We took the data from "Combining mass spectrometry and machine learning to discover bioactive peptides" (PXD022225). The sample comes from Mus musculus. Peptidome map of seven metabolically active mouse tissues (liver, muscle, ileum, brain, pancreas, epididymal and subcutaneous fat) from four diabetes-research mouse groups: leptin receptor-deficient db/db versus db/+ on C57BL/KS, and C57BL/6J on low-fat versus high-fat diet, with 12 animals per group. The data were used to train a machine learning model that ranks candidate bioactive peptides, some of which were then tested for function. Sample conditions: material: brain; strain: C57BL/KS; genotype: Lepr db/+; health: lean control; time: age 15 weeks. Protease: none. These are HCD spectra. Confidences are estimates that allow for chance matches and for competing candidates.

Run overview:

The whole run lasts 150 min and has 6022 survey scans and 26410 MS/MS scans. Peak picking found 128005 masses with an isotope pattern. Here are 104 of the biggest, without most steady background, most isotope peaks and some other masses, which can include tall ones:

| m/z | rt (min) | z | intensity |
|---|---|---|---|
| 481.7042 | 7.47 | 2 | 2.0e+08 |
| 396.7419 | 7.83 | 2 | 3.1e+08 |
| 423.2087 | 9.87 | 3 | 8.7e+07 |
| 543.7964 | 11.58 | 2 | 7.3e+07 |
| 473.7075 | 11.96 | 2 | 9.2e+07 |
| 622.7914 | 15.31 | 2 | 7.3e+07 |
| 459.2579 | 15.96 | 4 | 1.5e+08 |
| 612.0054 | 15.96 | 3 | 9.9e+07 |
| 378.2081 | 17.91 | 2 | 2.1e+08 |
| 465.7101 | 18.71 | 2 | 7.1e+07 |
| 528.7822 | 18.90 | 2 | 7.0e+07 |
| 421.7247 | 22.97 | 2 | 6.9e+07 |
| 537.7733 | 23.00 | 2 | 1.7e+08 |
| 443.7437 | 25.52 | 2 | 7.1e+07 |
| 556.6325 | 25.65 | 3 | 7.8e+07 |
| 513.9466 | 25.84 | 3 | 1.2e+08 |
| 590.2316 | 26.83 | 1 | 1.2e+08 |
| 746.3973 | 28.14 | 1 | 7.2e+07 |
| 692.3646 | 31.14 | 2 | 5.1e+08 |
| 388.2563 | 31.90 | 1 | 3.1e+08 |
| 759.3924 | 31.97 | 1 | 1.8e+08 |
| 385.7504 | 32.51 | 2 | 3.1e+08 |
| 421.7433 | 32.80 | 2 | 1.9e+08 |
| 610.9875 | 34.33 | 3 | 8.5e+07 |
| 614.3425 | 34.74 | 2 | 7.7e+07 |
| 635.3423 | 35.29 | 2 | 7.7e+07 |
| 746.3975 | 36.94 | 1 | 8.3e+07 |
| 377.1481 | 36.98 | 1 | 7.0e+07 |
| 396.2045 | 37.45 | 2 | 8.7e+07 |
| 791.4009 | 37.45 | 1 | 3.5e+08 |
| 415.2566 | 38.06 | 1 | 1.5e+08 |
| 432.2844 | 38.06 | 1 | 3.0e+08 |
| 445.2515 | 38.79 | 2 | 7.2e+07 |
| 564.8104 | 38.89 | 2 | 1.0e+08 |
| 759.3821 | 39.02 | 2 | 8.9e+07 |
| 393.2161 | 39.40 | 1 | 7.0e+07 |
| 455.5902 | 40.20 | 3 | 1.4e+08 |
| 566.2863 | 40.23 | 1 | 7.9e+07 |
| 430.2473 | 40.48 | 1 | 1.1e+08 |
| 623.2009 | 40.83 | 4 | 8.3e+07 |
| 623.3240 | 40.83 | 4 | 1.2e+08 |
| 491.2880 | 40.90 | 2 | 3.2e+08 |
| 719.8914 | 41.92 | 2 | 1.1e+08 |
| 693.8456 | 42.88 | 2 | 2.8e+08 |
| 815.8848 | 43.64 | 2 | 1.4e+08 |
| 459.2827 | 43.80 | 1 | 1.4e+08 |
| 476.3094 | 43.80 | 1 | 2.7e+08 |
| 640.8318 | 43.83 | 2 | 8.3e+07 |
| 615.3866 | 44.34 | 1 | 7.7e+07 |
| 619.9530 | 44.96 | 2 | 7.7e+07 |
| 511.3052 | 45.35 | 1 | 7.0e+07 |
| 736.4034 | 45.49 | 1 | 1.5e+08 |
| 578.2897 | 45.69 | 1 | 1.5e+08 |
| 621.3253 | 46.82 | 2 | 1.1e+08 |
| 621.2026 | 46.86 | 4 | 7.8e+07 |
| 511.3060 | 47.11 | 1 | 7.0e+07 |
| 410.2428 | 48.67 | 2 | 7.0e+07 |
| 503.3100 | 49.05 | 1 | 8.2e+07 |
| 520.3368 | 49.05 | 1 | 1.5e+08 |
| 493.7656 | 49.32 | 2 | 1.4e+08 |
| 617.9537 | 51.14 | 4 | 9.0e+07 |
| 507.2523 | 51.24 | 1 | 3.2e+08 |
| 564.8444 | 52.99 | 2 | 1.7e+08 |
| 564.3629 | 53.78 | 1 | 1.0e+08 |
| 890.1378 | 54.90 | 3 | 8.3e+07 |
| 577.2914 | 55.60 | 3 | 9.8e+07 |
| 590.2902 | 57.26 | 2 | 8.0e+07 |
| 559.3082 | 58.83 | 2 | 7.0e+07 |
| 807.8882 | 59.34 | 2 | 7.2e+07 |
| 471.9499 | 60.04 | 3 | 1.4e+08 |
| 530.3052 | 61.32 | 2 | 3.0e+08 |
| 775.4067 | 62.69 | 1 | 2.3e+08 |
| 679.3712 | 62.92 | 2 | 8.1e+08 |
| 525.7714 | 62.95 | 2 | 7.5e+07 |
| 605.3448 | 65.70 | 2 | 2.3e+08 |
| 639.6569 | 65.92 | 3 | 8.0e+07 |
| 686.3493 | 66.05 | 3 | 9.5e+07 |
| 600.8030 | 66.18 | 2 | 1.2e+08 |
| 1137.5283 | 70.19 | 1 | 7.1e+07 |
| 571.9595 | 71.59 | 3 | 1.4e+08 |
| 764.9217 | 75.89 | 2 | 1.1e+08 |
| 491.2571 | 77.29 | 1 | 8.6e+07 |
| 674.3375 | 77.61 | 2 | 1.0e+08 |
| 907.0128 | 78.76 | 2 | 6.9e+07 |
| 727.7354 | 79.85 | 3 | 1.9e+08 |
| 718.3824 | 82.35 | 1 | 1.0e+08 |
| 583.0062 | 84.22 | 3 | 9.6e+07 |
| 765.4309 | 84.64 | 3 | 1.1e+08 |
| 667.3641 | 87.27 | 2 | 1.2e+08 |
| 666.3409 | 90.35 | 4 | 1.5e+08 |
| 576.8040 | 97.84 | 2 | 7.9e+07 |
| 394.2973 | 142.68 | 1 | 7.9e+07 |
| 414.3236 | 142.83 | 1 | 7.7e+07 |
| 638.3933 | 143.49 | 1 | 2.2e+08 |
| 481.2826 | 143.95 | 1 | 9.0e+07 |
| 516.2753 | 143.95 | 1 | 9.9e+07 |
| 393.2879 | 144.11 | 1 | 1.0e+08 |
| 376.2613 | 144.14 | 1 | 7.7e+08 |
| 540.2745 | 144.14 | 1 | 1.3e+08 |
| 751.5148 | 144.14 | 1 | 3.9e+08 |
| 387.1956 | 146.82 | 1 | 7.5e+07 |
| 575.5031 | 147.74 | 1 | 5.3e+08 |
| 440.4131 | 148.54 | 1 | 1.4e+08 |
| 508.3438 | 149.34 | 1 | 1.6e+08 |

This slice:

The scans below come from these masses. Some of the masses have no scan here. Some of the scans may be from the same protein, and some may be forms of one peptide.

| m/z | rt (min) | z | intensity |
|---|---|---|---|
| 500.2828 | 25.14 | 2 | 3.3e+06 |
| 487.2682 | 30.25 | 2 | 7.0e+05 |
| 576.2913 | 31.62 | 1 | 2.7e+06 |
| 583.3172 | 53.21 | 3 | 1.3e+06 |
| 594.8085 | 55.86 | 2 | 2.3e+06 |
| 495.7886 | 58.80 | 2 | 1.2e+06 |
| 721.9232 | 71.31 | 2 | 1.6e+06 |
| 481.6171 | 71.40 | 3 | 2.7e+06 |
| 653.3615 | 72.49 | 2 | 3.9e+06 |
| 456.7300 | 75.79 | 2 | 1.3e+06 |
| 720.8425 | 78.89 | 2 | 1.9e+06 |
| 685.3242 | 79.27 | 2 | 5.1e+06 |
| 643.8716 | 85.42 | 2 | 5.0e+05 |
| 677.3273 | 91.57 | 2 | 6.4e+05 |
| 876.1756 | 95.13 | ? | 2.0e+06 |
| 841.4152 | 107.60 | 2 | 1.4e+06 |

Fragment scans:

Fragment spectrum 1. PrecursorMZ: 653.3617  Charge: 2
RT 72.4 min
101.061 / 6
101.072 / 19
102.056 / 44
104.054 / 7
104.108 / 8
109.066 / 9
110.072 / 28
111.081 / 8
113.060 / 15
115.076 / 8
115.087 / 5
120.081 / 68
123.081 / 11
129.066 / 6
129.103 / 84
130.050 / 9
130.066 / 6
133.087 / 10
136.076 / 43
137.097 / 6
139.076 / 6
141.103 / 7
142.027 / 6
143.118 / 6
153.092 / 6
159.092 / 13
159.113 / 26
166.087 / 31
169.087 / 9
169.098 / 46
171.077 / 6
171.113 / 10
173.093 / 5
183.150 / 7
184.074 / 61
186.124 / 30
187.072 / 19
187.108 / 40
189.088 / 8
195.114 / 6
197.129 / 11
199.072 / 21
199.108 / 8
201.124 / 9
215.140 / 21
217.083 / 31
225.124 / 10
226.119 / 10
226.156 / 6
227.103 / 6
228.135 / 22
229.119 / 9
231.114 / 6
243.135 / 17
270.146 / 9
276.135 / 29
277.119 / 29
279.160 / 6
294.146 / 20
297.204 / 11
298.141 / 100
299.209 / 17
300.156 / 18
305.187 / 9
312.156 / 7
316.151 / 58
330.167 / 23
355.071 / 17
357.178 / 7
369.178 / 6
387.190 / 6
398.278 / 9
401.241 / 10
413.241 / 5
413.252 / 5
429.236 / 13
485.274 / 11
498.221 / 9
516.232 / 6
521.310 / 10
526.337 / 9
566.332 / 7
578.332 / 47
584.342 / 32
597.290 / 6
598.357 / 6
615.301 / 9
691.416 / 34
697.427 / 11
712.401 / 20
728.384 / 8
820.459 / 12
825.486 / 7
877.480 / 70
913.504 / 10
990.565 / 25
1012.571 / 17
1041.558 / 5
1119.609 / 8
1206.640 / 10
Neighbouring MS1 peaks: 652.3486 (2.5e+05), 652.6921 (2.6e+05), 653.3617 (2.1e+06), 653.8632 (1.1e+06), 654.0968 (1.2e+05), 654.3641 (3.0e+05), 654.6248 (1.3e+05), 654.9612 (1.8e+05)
Leading candidate: VSELGELGKVQF (prob. 99%)
Source protein: V-type proton ATPase 116 kDa subunit a 1 (Atp6v0a1, Q9Z1G4)
Interpreted peaks: 166.09 is y1; 294.15 is y2; 521.31 is y4; 578.33 is y5; 691.42 is y6; 820.46 is y7; 877.48 is y8; 990.57 is y9; 1119.61 is y10; 1206.64 is y11; 187.11 is b2; 316.15 is b3; 429.24 is b4; 615.30 is b6; 728.38 is b7; 913.50 is b9; 1012.57 is b10; 276.14 is y2-H2O; 277.12 is y2-NH3; 169.10 is b2-H2O; 298.14 is b3-H2O; 597.29 is b6-H2O; 159.11 is a2; 401.24 is a4; 143.12 is internal LG-CO; 171.11 is internal LG; 186.12 is internal GK; 187.07 is internal GE; 189.09 is internal SE-CO; 199.07 is internal SE-H2O; 215.14 is internal EL-CO; 217.08 is internal SE; 225.12 is internal EL-H2O; 228.14 is internal VQ; 243.14 is internal EL; 299.21 is internal LGK; 300.16 is internal ELG; 312.16 is internal SEL-H2O; 330.17 is internal SEL; 357.18 is internal GELG; 387.19 is internal SELG; 398.28 is internal LGKV; 413.24 is internal LGEL; 413.25 is internal GKVQ; 101.07 is immonium Q; 102.06 is immonium E; 120.08 is immonium F

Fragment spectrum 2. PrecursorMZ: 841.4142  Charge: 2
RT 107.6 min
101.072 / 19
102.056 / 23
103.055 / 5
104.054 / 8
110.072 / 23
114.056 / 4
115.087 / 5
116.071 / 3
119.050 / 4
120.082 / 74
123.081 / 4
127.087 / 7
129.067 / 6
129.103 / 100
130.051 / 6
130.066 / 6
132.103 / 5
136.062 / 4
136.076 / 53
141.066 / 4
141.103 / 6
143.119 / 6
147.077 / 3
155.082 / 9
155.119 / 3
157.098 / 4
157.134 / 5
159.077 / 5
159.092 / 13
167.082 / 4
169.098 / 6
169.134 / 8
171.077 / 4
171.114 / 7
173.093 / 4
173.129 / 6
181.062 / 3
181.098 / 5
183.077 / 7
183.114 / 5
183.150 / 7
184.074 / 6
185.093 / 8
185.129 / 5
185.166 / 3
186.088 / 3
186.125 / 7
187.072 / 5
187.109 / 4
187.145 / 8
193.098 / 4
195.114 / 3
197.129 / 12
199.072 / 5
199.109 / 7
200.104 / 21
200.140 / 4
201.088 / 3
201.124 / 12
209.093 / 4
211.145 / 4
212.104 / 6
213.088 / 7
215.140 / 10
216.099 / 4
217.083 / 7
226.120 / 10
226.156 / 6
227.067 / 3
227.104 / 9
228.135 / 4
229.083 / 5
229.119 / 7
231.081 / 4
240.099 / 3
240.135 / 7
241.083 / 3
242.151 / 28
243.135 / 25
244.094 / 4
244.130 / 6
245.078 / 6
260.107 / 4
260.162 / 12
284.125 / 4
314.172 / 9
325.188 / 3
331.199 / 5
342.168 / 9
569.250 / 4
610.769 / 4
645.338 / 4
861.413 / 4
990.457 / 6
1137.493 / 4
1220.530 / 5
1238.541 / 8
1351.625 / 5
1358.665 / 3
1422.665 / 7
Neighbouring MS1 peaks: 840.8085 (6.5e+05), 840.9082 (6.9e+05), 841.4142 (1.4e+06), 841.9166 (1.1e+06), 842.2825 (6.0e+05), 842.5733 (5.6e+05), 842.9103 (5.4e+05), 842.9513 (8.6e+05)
Leading candidate: (ac)-GELFRSEEM(ox)TLAQL (prob. 99%)
Source protein: V-type proton ATPase 116 kDa subunit a 1 (Atp6v0a1, Q9Z1G4)
Interpreted peaks: 132.10 is y1; 260.16 is y2; 331.20 is y3; 229.08 is b2; 342.17 is b3; 645.34 is b5; 861.41 is b7; 990.46 is b8; 1137.49 is b9; 569.25 is b9 2+; 1238.54 is b10; 1351.63 is b11; 1422.67 is b12; 242.15 is y2-H2O; 243.14 is y2-NH3; 1220.53 is b10-H2O; 610.77 is b10-H2O 2+; 1358.67 is b12-CH4SO; 201.09 is a2; 314.17 is a3; 101.07 is immonium Q; 102.06 is immonium E; 104.05 is immonium M; 120.08 is immonium F

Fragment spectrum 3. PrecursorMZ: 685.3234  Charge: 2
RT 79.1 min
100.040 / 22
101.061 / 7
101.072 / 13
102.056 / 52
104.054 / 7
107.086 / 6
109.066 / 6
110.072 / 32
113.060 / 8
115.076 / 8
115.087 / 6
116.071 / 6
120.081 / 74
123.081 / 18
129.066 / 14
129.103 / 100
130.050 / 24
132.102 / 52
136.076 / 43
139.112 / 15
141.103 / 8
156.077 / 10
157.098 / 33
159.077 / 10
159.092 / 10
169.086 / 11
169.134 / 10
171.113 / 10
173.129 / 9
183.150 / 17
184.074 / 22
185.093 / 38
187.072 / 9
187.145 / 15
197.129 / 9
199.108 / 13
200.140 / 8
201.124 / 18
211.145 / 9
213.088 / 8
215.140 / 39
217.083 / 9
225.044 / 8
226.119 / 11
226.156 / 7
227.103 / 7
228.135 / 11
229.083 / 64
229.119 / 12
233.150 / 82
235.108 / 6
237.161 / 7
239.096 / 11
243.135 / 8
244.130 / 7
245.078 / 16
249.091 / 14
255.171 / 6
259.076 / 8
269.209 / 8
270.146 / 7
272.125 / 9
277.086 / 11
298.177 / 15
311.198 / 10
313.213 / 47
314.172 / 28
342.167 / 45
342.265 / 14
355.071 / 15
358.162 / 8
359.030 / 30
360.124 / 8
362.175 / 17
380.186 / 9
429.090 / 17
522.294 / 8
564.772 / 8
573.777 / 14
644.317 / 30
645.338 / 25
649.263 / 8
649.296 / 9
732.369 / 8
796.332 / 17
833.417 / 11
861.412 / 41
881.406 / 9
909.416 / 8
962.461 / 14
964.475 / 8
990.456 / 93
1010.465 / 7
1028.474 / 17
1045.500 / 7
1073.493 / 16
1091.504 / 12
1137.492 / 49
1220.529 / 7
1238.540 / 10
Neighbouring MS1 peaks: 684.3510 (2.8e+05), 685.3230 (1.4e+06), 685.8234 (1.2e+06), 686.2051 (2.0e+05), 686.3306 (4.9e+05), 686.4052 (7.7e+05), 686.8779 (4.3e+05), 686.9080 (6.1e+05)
Against scan 2, the neutral mass is about 312.18 Da lighter. Shared peaks include that scan's b2, b3, b5, b7, b8, b9, b10 and y1.
Leading candidate: (ac)-GELFRSEEM(ox)TL (prob. 99%)
Source protein: V-type proton ATPase 116 kDa subunit a 1 (Atp6v0a1, Q9Z1G4)
Interpreted peaks: 132.10 is y1; 233.15 is y2; 380.19 is y3; 881.41 is y7; 1028.47 is y8; 100.04 is b1; 229.08 is b2; 342.17 is b3; 645.34 is b5; 732.37 is b6; 861.41 is b7; 990.46 is b8; 1137.49 is b9; 1238.54 is b10; 215.14 is y2-H2O; 362.18 is y3-H2O; 964.48 is y8-CH4SO; 1010.47 is y8-H2O; 1073.49 is b9-CH4SO; 1220.53 is b10-H2O; 314.17 is a3; 833.42 is a7; 962.46 is a8; 102.06 is immonium E; 104.05 is immonium M; 120.08 is immonium F

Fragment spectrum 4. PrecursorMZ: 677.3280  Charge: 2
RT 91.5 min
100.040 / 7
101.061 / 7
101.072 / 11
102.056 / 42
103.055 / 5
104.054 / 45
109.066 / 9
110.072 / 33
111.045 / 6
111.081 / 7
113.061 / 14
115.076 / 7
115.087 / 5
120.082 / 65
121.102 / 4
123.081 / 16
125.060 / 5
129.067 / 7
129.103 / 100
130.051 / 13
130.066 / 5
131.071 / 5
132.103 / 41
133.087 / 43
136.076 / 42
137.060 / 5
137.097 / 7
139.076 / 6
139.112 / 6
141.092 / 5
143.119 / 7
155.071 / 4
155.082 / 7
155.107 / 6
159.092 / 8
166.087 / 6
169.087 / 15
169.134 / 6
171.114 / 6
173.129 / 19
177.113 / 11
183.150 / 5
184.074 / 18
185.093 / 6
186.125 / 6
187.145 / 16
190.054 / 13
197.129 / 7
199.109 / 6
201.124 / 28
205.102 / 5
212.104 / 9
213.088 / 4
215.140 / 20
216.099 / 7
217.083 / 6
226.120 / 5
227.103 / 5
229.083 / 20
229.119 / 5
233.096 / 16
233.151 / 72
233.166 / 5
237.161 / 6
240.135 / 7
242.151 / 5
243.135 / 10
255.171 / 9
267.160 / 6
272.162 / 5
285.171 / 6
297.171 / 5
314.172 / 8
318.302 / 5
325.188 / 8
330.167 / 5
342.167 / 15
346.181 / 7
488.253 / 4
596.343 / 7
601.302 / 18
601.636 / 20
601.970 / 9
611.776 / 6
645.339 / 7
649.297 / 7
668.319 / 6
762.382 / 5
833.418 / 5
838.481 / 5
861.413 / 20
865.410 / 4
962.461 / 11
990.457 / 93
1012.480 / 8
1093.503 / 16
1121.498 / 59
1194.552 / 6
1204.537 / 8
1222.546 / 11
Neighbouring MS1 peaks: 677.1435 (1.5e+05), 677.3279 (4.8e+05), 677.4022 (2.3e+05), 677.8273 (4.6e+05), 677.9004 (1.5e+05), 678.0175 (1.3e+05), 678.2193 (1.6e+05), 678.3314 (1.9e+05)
Compared with scan 3, this peptide measures about 15.99 Da lighter. Shared peaks include scan 3's b1, b2, b3, b5, b7, b8, y1 and y2. Shifted by that mass: that scan's b9 to 1121.50, b10 to 1222.55, y7 to 865.41, y8 to 1012.48.
Leading candidate: (ac)-GELFRSEEMTL (prob. 99%)
Source protein: V-type proton ATPase 116 kDa subunit a 1 (Atp6v0a1, Q9Z1G4)
Interpreted peaks: 132.10 is y1; 233.15 is y2; 865.41 is y7; 1012.48 is y8; 100.04 is b1; 229.08 is b2; 342.17 is b3; 645.34 is b5; 861.41 is b7; 990.46 is b8; 1121.50 is b9; 1222.55 is b10; 611.78 is b10 2+; 215.14 is y2-H2O; 346.18 is y3-H2O; 1204.54 is b10-H2O; 314.17 is a3; 833.42 is a7; 962.46 is a8; 1093.50 is a9; 1194.55 is a10; 668.32 is precursor-H2O 2+; 102.06 is immonium E; 104.05 is immonium M; 120.08 is immonium F

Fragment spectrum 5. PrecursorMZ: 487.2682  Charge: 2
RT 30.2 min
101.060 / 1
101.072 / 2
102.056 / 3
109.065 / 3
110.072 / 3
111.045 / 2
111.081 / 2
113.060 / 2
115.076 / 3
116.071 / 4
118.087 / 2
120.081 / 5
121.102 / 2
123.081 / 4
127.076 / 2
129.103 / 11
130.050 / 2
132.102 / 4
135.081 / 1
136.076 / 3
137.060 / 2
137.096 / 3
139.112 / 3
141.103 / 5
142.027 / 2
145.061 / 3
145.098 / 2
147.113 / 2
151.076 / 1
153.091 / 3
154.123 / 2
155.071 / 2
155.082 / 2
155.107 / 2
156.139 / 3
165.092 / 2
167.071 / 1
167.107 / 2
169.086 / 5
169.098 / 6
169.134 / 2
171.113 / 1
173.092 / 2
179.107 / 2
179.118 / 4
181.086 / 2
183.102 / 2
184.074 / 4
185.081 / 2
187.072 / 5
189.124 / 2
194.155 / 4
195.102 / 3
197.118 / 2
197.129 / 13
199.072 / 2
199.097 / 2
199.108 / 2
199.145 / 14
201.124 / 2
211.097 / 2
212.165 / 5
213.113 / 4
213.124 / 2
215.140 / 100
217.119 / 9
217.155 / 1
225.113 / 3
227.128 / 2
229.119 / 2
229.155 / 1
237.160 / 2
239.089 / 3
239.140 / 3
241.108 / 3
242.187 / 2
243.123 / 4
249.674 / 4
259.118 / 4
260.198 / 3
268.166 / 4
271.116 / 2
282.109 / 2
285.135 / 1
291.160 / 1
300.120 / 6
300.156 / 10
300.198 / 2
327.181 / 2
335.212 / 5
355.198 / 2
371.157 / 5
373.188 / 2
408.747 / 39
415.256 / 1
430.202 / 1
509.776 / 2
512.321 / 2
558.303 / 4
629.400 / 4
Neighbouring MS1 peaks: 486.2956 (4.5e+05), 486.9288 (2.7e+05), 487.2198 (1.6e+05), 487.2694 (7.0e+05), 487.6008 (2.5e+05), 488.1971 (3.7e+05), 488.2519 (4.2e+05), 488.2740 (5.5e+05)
Leading candidate: unidentified

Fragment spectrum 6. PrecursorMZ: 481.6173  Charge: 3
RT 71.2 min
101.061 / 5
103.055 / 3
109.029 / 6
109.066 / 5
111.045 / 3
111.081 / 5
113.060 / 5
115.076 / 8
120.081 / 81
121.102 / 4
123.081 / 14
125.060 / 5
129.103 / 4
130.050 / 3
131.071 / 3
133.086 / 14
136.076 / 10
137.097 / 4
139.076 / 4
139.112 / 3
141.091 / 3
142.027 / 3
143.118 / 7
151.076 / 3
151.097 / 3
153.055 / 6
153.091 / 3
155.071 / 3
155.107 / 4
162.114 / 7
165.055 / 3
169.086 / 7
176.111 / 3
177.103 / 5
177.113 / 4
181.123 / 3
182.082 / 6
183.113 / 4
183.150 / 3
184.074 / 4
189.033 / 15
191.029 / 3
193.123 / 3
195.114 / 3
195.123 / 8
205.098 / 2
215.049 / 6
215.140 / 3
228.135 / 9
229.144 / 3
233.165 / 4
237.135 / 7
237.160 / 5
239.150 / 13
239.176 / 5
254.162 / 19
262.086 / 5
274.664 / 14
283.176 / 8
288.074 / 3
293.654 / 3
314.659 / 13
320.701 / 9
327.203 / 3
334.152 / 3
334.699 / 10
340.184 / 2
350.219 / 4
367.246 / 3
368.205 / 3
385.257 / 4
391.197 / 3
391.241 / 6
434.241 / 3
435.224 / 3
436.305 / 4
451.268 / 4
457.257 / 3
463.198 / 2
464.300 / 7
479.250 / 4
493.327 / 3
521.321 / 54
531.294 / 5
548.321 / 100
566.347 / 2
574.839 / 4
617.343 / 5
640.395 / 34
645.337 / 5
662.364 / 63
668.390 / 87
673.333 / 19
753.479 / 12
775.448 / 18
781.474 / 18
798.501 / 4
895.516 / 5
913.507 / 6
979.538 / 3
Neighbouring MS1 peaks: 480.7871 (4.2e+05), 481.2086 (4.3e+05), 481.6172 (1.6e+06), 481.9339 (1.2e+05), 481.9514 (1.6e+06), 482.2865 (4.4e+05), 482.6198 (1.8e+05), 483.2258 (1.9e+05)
Leading candidate: RPPLGFLNPRLY (prob. 99%)
Source protein: Tripeptidyl-peptidase 1 (Tpp1, O89023)
Interpreted peaks: 182.08 is y1; 451.27 is y3; 548.32 is y4; 274.66 is y4 2+; 662.36 is y5; 775.45 is y6; 979.54 is y8; 254.16 is b2; 176.11 is b3 2+; 464.30 is b4; 521.32 is b5; 668.39 is b6; 334.70 is b6 2+; 781.47 is b7; 391.24 is b7 2+; 895.52 is b8; 574.84 is b10 2+; 434.24 is y3-NH3; 531.29 is y4-NH3; 645.34 is y5-NH3; 237.14 is b2-NH3; 436.31 is a4; 493.33 is a5; 640.40 is a6; 753.48 is a7; 177.10 is internal GF-CO; 195.11 is internal PP; 205.10 is internal GF; 228.14 is internal LN; 367.25 is internal PRL; 368.21 is internal NPR; 120.08 is immonium F; 136.08 is immonium Y

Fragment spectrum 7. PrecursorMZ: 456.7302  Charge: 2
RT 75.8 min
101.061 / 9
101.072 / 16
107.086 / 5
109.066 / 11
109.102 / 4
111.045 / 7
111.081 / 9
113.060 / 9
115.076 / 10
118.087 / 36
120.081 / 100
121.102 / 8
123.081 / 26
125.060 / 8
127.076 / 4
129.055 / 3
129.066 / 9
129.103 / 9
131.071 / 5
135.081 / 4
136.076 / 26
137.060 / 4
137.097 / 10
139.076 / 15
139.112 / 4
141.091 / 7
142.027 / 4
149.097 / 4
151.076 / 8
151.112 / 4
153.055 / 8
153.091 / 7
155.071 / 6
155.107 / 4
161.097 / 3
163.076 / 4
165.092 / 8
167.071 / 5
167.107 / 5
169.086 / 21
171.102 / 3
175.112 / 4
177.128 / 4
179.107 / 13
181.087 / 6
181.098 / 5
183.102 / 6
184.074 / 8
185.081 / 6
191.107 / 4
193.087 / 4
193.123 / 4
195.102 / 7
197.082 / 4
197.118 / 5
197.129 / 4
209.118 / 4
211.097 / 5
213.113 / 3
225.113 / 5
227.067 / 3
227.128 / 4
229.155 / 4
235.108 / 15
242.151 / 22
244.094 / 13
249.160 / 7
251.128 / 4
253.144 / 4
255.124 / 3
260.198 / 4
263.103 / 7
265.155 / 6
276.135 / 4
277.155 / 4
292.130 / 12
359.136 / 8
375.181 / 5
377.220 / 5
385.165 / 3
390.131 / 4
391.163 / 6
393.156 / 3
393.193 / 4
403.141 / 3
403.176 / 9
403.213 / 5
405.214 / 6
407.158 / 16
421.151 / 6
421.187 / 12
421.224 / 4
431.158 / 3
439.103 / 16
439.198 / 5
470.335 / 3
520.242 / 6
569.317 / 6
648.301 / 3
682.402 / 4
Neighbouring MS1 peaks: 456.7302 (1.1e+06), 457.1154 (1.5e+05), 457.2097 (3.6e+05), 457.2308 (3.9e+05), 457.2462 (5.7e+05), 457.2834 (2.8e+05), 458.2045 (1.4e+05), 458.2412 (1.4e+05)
Leading candidate: unidentified

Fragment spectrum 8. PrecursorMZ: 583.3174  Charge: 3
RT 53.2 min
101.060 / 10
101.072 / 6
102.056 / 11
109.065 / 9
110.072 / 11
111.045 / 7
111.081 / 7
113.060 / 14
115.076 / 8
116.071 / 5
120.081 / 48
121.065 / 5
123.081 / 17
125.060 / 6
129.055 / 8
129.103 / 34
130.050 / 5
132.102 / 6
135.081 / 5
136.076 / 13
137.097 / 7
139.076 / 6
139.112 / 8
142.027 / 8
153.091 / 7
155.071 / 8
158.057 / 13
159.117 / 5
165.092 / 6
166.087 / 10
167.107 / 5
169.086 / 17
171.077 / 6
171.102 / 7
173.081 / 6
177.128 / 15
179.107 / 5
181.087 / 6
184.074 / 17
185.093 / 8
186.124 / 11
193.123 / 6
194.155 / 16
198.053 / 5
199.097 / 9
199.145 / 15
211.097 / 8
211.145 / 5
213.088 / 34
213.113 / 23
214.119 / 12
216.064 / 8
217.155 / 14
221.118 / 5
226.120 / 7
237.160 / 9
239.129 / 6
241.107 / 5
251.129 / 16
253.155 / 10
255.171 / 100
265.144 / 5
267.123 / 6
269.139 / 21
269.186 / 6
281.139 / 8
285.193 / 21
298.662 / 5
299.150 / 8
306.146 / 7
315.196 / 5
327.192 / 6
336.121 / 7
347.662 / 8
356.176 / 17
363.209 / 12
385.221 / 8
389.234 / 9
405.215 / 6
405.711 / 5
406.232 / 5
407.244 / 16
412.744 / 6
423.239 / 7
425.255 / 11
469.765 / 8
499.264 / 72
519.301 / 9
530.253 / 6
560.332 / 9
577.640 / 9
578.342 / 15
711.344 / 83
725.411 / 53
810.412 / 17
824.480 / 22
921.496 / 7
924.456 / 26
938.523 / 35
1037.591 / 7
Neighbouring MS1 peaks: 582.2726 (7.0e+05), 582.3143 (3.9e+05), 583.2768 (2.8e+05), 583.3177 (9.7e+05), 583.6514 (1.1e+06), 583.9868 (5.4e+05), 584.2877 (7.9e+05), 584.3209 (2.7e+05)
Leading candidate: RDLNPDVNVFQRKF (prob. 99%)
Source protein: V-type proton ATPase 116 kDa subunit a 1 (Atp6v0a1, Q9Z1G4)
Interpreted peaks: 166.09 is y1; 578.34 is y4; 725.41 is y5; 363.21 is y5 2+; 824.48 is y6; 412.74 is y6 2+; 938.52 is y7; 469.77 is y7 2+; 1037.59 is y8; 519.30 is y8 2+; 385.22 is b3; 499.26 is b4; 298.66 is b5 2+; 711.34 is b6; 356.18 is b6 2+; 810.41 is b7; 405.71 is b7 2+; 924.46 is b8; 560.33 is y4-H2O; 921.50 is y7-NH3; 347.66 is b6-NH3 2+; 577.64 is precursor-NH3 3+; 101.07 is immonium Q; 120.08 is immonium F

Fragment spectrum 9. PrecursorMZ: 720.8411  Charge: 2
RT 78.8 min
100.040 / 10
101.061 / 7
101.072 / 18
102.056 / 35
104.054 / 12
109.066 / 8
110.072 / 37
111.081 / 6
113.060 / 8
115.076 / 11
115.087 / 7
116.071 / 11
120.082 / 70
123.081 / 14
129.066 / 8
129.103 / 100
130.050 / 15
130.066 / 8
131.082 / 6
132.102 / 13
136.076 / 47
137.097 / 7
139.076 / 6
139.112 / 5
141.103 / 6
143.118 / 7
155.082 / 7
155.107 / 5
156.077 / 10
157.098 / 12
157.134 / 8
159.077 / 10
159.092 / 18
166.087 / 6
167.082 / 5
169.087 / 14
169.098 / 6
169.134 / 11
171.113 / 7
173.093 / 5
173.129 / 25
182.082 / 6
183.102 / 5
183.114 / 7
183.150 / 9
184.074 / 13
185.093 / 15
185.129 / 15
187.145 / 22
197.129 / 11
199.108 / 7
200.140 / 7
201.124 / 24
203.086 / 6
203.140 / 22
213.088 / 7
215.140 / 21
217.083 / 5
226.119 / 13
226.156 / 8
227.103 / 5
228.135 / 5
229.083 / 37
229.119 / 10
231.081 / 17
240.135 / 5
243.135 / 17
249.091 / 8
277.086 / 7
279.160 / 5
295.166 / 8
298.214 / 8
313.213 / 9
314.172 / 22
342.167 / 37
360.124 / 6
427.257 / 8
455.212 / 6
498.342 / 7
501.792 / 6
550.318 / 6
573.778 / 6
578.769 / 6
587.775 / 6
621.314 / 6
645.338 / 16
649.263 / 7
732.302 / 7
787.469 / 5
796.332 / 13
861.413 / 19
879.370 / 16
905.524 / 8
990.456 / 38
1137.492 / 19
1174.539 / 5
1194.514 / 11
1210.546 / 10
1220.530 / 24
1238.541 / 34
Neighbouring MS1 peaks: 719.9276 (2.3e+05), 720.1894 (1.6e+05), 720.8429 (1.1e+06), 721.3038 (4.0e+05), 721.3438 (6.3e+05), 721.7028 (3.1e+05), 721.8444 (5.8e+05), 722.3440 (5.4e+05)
Compared with scan 3, the neutral mass is about 71.04 Da heavier. Shared peaks include that scan's b1, b2, b3, b5, b7, b8, b9 and b10. Moved by the same mass: scan 3's y1 to 203.14 (y2 here).
Leading candidate: (ac)-GELFRSEEM(ox)TLA (prob. 99%)
Source protein: V-type proton ATPase 116 kDa subunit a 1 (Atp6v0a1, Q9Z1G4)
Interpreted peaks: 203.14 is y2; 100.04 is b1; 229.08 is b2; 342.17 is b3; 645.34 is b5; 861.41 is b7; 990.46 is b8; 1137.49 is b9; 1238.54 is b10; 185.13 is y2-H2O; 1174.54 is b10-CH4SO; 1220.53 is b10-H2O; 314.17 is a3; 1210.55 is a10; 102.06 is immonium E; 104.05 is immonium M; 120.08 is immonium F

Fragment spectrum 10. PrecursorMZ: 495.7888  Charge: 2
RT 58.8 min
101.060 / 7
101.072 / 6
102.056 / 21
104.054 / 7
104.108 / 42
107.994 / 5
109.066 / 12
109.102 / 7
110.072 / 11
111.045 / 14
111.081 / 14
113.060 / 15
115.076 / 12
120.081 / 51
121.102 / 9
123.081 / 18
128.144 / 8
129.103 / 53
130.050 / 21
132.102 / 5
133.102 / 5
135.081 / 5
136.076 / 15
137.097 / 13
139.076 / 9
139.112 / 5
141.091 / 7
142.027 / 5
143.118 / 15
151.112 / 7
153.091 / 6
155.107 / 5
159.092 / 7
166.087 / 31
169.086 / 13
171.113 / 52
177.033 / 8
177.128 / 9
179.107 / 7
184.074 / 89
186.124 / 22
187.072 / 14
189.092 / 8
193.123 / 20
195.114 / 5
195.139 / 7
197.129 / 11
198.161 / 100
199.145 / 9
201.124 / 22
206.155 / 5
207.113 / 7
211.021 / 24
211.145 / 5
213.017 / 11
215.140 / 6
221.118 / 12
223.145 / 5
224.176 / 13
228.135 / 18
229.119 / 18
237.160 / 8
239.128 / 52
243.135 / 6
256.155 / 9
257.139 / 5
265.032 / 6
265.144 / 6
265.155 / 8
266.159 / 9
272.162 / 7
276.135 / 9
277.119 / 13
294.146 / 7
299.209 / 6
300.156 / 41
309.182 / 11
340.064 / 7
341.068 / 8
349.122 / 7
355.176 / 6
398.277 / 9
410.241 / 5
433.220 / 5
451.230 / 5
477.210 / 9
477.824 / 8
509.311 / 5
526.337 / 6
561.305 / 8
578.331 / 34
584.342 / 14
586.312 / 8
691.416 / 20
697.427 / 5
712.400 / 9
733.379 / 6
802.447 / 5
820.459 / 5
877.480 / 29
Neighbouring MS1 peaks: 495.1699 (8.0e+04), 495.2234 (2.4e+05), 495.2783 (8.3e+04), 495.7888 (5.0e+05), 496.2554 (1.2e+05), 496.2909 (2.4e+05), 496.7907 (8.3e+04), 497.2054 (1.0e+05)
Against scan 1, the neutral mass is about 315.15 Da lighter. Shared peaks include scan 1's y1, y2, y5, y6, y7 and y8. Moved by the same mass: that scan's b6 to 300.16 (b3 here), b10 to 697.43 (b7 here).
Leading candidate: LGELGKVQF (prob. 99%)
Source protein: V-type proton ATPase 116 kDa subunit a 1 (Atp6v0a1, Q9Z1G4)
Interpreted peaks: 166.09 is y1; 294.15 is y2; 578.33 is y5; 691.42 is y6; 820.46 is y7; 877.48 is y8; 171.11 is b2; 300.16 is b3; 697.43 is b7; 276.14 is y2-H2O; 277.12 is y2-NH3; 561.31 is y5-NH3; 802.45 is y7-H2O; 143.12 is a2; 272.16 is a3; 299.21 is internal LGK; 398.28 is internal LGKV; 101.07 is immonium Q; 102.06 is immonium E; 120.08 is immonium F

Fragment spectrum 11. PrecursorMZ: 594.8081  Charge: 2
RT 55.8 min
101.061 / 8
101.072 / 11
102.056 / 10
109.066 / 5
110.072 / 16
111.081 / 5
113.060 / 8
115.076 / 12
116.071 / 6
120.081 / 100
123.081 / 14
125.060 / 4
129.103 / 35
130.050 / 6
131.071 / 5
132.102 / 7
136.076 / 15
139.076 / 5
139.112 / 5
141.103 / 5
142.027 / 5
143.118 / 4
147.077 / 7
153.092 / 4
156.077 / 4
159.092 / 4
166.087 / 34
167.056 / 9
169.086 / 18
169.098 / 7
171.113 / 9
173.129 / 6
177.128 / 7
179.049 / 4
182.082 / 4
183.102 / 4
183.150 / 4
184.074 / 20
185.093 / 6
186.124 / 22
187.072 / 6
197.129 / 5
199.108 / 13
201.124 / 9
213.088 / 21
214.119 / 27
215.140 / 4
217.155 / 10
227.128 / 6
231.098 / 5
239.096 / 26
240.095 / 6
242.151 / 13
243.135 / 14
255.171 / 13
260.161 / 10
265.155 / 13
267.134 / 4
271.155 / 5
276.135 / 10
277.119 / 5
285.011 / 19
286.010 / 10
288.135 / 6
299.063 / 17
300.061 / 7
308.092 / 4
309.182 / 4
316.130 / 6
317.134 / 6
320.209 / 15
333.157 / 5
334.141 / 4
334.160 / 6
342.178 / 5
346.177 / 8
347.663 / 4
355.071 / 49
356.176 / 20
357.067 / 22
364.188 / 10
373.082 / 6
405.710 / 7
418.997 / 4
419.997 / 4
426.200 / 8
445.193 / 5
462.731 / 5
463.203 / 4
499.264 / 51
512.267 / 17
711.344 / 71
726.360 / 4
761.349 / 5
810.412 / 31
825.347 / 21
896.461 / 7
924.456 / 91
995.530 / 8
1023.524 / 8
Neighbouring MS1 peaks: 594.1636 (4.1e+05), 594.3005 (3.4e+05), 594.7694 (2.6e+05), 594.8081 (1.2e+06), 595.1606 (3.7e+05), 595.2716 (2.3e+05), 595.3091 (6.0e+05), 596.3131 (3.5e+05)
Relative to scan 8, this peptide measures about 559.33 Da lighter. Shared peaks include scan 8's b4, b6, b6 2+, b7, b7 2+, b8 and y1. Moved by the same mass: that scan's y6 to 265.16 (y2 here).
Leading candidate: RDLNPDVNVF (prob. 98%)
Source protein: V-type proton ATPase 116 kDa subunit a 1 (Atp6v0a1, Q9Z1G4)
Interpreted peaks: 166.09 is y1; 265.16 is y2; 499.26 is b4; 711.34 is b6; 356.18 is b6 2+; 810.41 is b7; 405.71 is b7 2+; 924.46 is b8; 462.73 is b8 2+; 1023.52 is b9; 512.27 is b9 2+; 347.66 is b6-NH3 2+; 896.46 is a8; 995.53 is a9; 426.20 is internal NPDV; 120.08 is immonium F

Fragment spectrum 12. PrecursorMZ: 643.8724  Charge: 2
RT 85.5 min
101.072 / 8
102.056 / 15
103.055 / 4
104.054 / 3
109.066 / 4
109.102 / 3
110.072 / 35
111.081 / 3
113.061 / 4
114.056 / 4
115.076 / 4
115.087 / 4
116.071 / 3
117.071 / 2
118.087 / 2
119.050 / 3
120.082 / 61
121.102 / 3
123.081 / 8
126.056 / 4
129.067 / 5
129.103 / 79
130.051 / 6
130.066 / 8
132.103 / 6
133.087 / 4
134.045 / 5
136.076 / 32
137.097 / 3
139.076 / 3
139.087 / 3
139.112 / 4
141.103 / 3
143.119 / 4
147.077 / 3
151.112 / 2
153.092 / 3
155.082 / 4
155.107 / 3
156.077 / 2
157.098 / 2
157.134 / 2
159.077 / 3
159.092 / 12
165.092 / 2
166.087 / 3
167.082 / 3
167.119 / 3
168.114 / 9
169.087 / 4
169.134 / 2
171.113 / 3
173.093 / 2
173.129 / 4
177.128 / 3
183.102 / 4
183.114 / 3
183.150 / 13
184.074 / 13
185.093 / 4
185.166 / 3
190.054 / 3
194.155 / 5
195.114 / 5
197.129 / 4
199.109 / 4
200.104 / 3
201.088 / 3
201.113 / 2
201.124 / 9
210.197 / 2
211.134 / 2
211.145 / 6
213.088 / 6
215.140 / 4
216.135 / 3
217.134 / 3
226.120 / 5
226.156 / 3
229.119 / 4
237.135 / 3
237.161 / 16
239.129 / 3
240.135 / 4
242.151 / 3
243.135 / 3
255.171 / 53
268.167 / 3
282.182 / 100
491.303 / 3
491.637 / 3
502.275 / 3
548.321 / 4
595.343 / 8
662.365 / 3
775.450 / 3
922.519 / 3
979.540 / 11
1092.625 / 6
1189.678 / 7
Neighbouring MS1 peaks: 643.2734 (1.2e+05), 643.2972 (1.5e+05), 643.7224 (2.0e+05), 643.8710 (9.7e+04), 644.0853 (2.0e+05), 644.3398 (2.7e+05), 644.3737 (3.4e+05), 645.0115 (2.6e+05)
Relative to scan 6, the neutral mass is about 156.10 Da lighter. Recurring here: scan 6's y4, y5, y6 and y8.
Leading candidate: PPLGFLNPRLY (prob. 99%)
Source protein: Tripeptidyl-peptidase 1 (Tpp1, O89023)
Interpreted peaks: 548.32 is y4; 662.37 is y5; 775.45 is y6; 922.52 is y7; 979.54 is y8; 1092.63 is y9; 1189.68 is y10; 595.34 is y10 2+; 195.11 is b2; 167.12 is a2; 120.08 is immonium F; 136.08 is immonium Y

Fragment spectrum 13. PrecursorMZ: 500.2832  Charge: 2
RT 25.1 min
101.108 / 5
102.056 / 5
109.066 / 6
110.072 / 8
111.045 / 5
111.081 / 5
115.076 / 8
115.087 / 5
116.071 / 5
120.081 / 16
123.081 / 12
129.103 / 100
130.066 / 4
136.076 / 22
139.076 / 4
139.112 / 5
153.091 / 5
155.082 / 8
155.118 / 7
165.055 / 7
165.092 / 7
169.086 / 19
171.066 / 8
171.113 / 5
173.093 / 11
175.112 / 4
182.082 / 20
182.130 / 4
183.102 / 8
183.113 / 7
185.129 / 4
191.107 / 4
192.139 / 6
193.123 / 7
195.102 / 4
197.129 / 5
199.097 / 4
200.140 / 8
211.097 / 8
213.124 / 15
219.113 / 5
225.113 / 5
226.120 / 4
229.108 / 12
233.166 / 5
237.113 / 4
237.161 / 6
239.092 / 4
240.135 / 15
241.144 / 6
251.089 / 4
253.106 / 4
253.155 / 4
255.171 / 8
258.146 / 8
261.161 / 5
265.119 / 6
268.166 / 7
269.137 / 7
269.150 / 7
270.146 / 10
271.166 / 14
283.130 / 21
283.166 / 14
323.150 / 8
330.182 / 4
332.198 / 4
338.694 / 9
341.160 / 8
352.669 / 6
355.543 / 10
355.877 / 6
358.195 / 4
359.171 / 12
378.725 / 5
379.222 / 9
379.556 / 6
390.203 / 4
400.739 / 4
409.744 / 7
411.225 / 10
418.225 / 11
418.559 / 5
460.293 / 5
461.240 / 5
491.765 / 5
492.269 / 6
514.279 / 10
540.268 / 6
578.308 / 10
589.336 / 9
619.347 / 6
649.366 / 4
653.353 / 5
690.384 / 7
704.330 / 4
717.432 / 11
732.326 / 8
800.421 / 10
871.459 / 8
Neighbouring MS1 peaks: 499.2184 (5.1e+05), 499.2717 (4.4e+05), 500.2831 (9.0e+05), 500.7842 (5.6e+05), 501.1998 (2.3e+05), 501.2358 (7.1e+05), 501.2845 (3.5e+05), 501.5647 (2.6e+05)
Leading candidate: KAFLEKTY (prob. 99%)
Source protein: Low molecular weight phosphotyrosine protein phosphatase (Acp1, Q9D358)
Interpreted peaks: 182.08 is y1; 283.13 is y2; 411.23 is y3; 540.27 is y4; 653.35 is y5; 800.42 is y6; 871.46 is y7; 200.14 is b2; 460.29 is b4; 589.34 is b5; 717.43 is b6; 409.74 is b7 2+; 265.12 is y2-H2O; 182.13 is b2-H2O; 183.11 is b2-NH3; 330.18 is b3-NH3; 400.74 is b7-H2O 2+; 101.11 is a1; 491.77 is precursor-NH3 2+; 332.20 is internal AFL; 390.20 is internal FLE; 461.24 is internal AFLE; 102.06 is immonium E; 120.08 is immonium F; 136.08 is immonium Y; 492.27 is precursor-NH3 2+ M+1

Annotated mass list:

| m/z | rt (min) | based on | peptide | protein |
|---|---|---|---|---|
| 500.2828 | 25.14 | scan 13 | KAFLEKTY | Acp1 |
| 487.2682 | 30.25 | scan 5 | not assigned | - |
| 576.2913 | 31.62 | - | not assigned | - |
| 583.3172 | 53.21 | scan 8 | RDLNPDVNVFQRKF | Atp6v0a1 |
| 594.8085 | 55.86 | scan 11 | RDLNPDVNVF | Atp6v0a1 |
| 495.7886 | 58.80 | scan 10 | LGELGKVQF | Atp6v0a1 |
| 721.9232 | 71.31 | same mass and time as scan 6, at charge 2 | RPPLGFLNPRLY | Tpp1 |
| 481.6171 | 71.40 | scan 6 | RPPLGFLNPRLY | Tpp1 |
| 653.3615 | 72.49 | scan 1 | VSELGELGKVQF | Atp6v0a1 |
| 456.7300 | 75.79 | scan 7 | not assigned | - |
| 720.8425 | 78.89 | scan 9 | (ac)-GELFRSEEM(ox)TLA | Atp6v0a1 |
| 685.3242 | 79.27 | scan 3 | (ac)-GELFRSEEM(ox)TL | Atp6v0a1 |
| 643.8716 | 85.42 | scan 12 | PPLGFLNPRLY | Tpp1 |
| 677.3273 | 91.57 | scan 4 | (ac)-GELFRSEEMTL | Atp6v0a1 |
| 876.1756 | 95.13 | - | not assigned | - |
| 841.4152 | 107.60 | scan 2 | (ac)-GELFRSEEM(ox)TLAQL | Atp6v0a1 |

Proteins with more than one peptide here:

- Scans 1, 2, 3, 4, 8, 9, 10 and 11: 7 peptides of V-type proton ATPase 116 kDa subunit a 1 (Atp6v0a1, Q9Z1G4). These scans cover residues 2-15 and 26-51 of its 839 residues.
- Scans 6 and 12: 2 peptides of Tripeptidyl-peptidase 1 (Tpp1, O89023). These scans cover residues 496-507 of its 562 residues.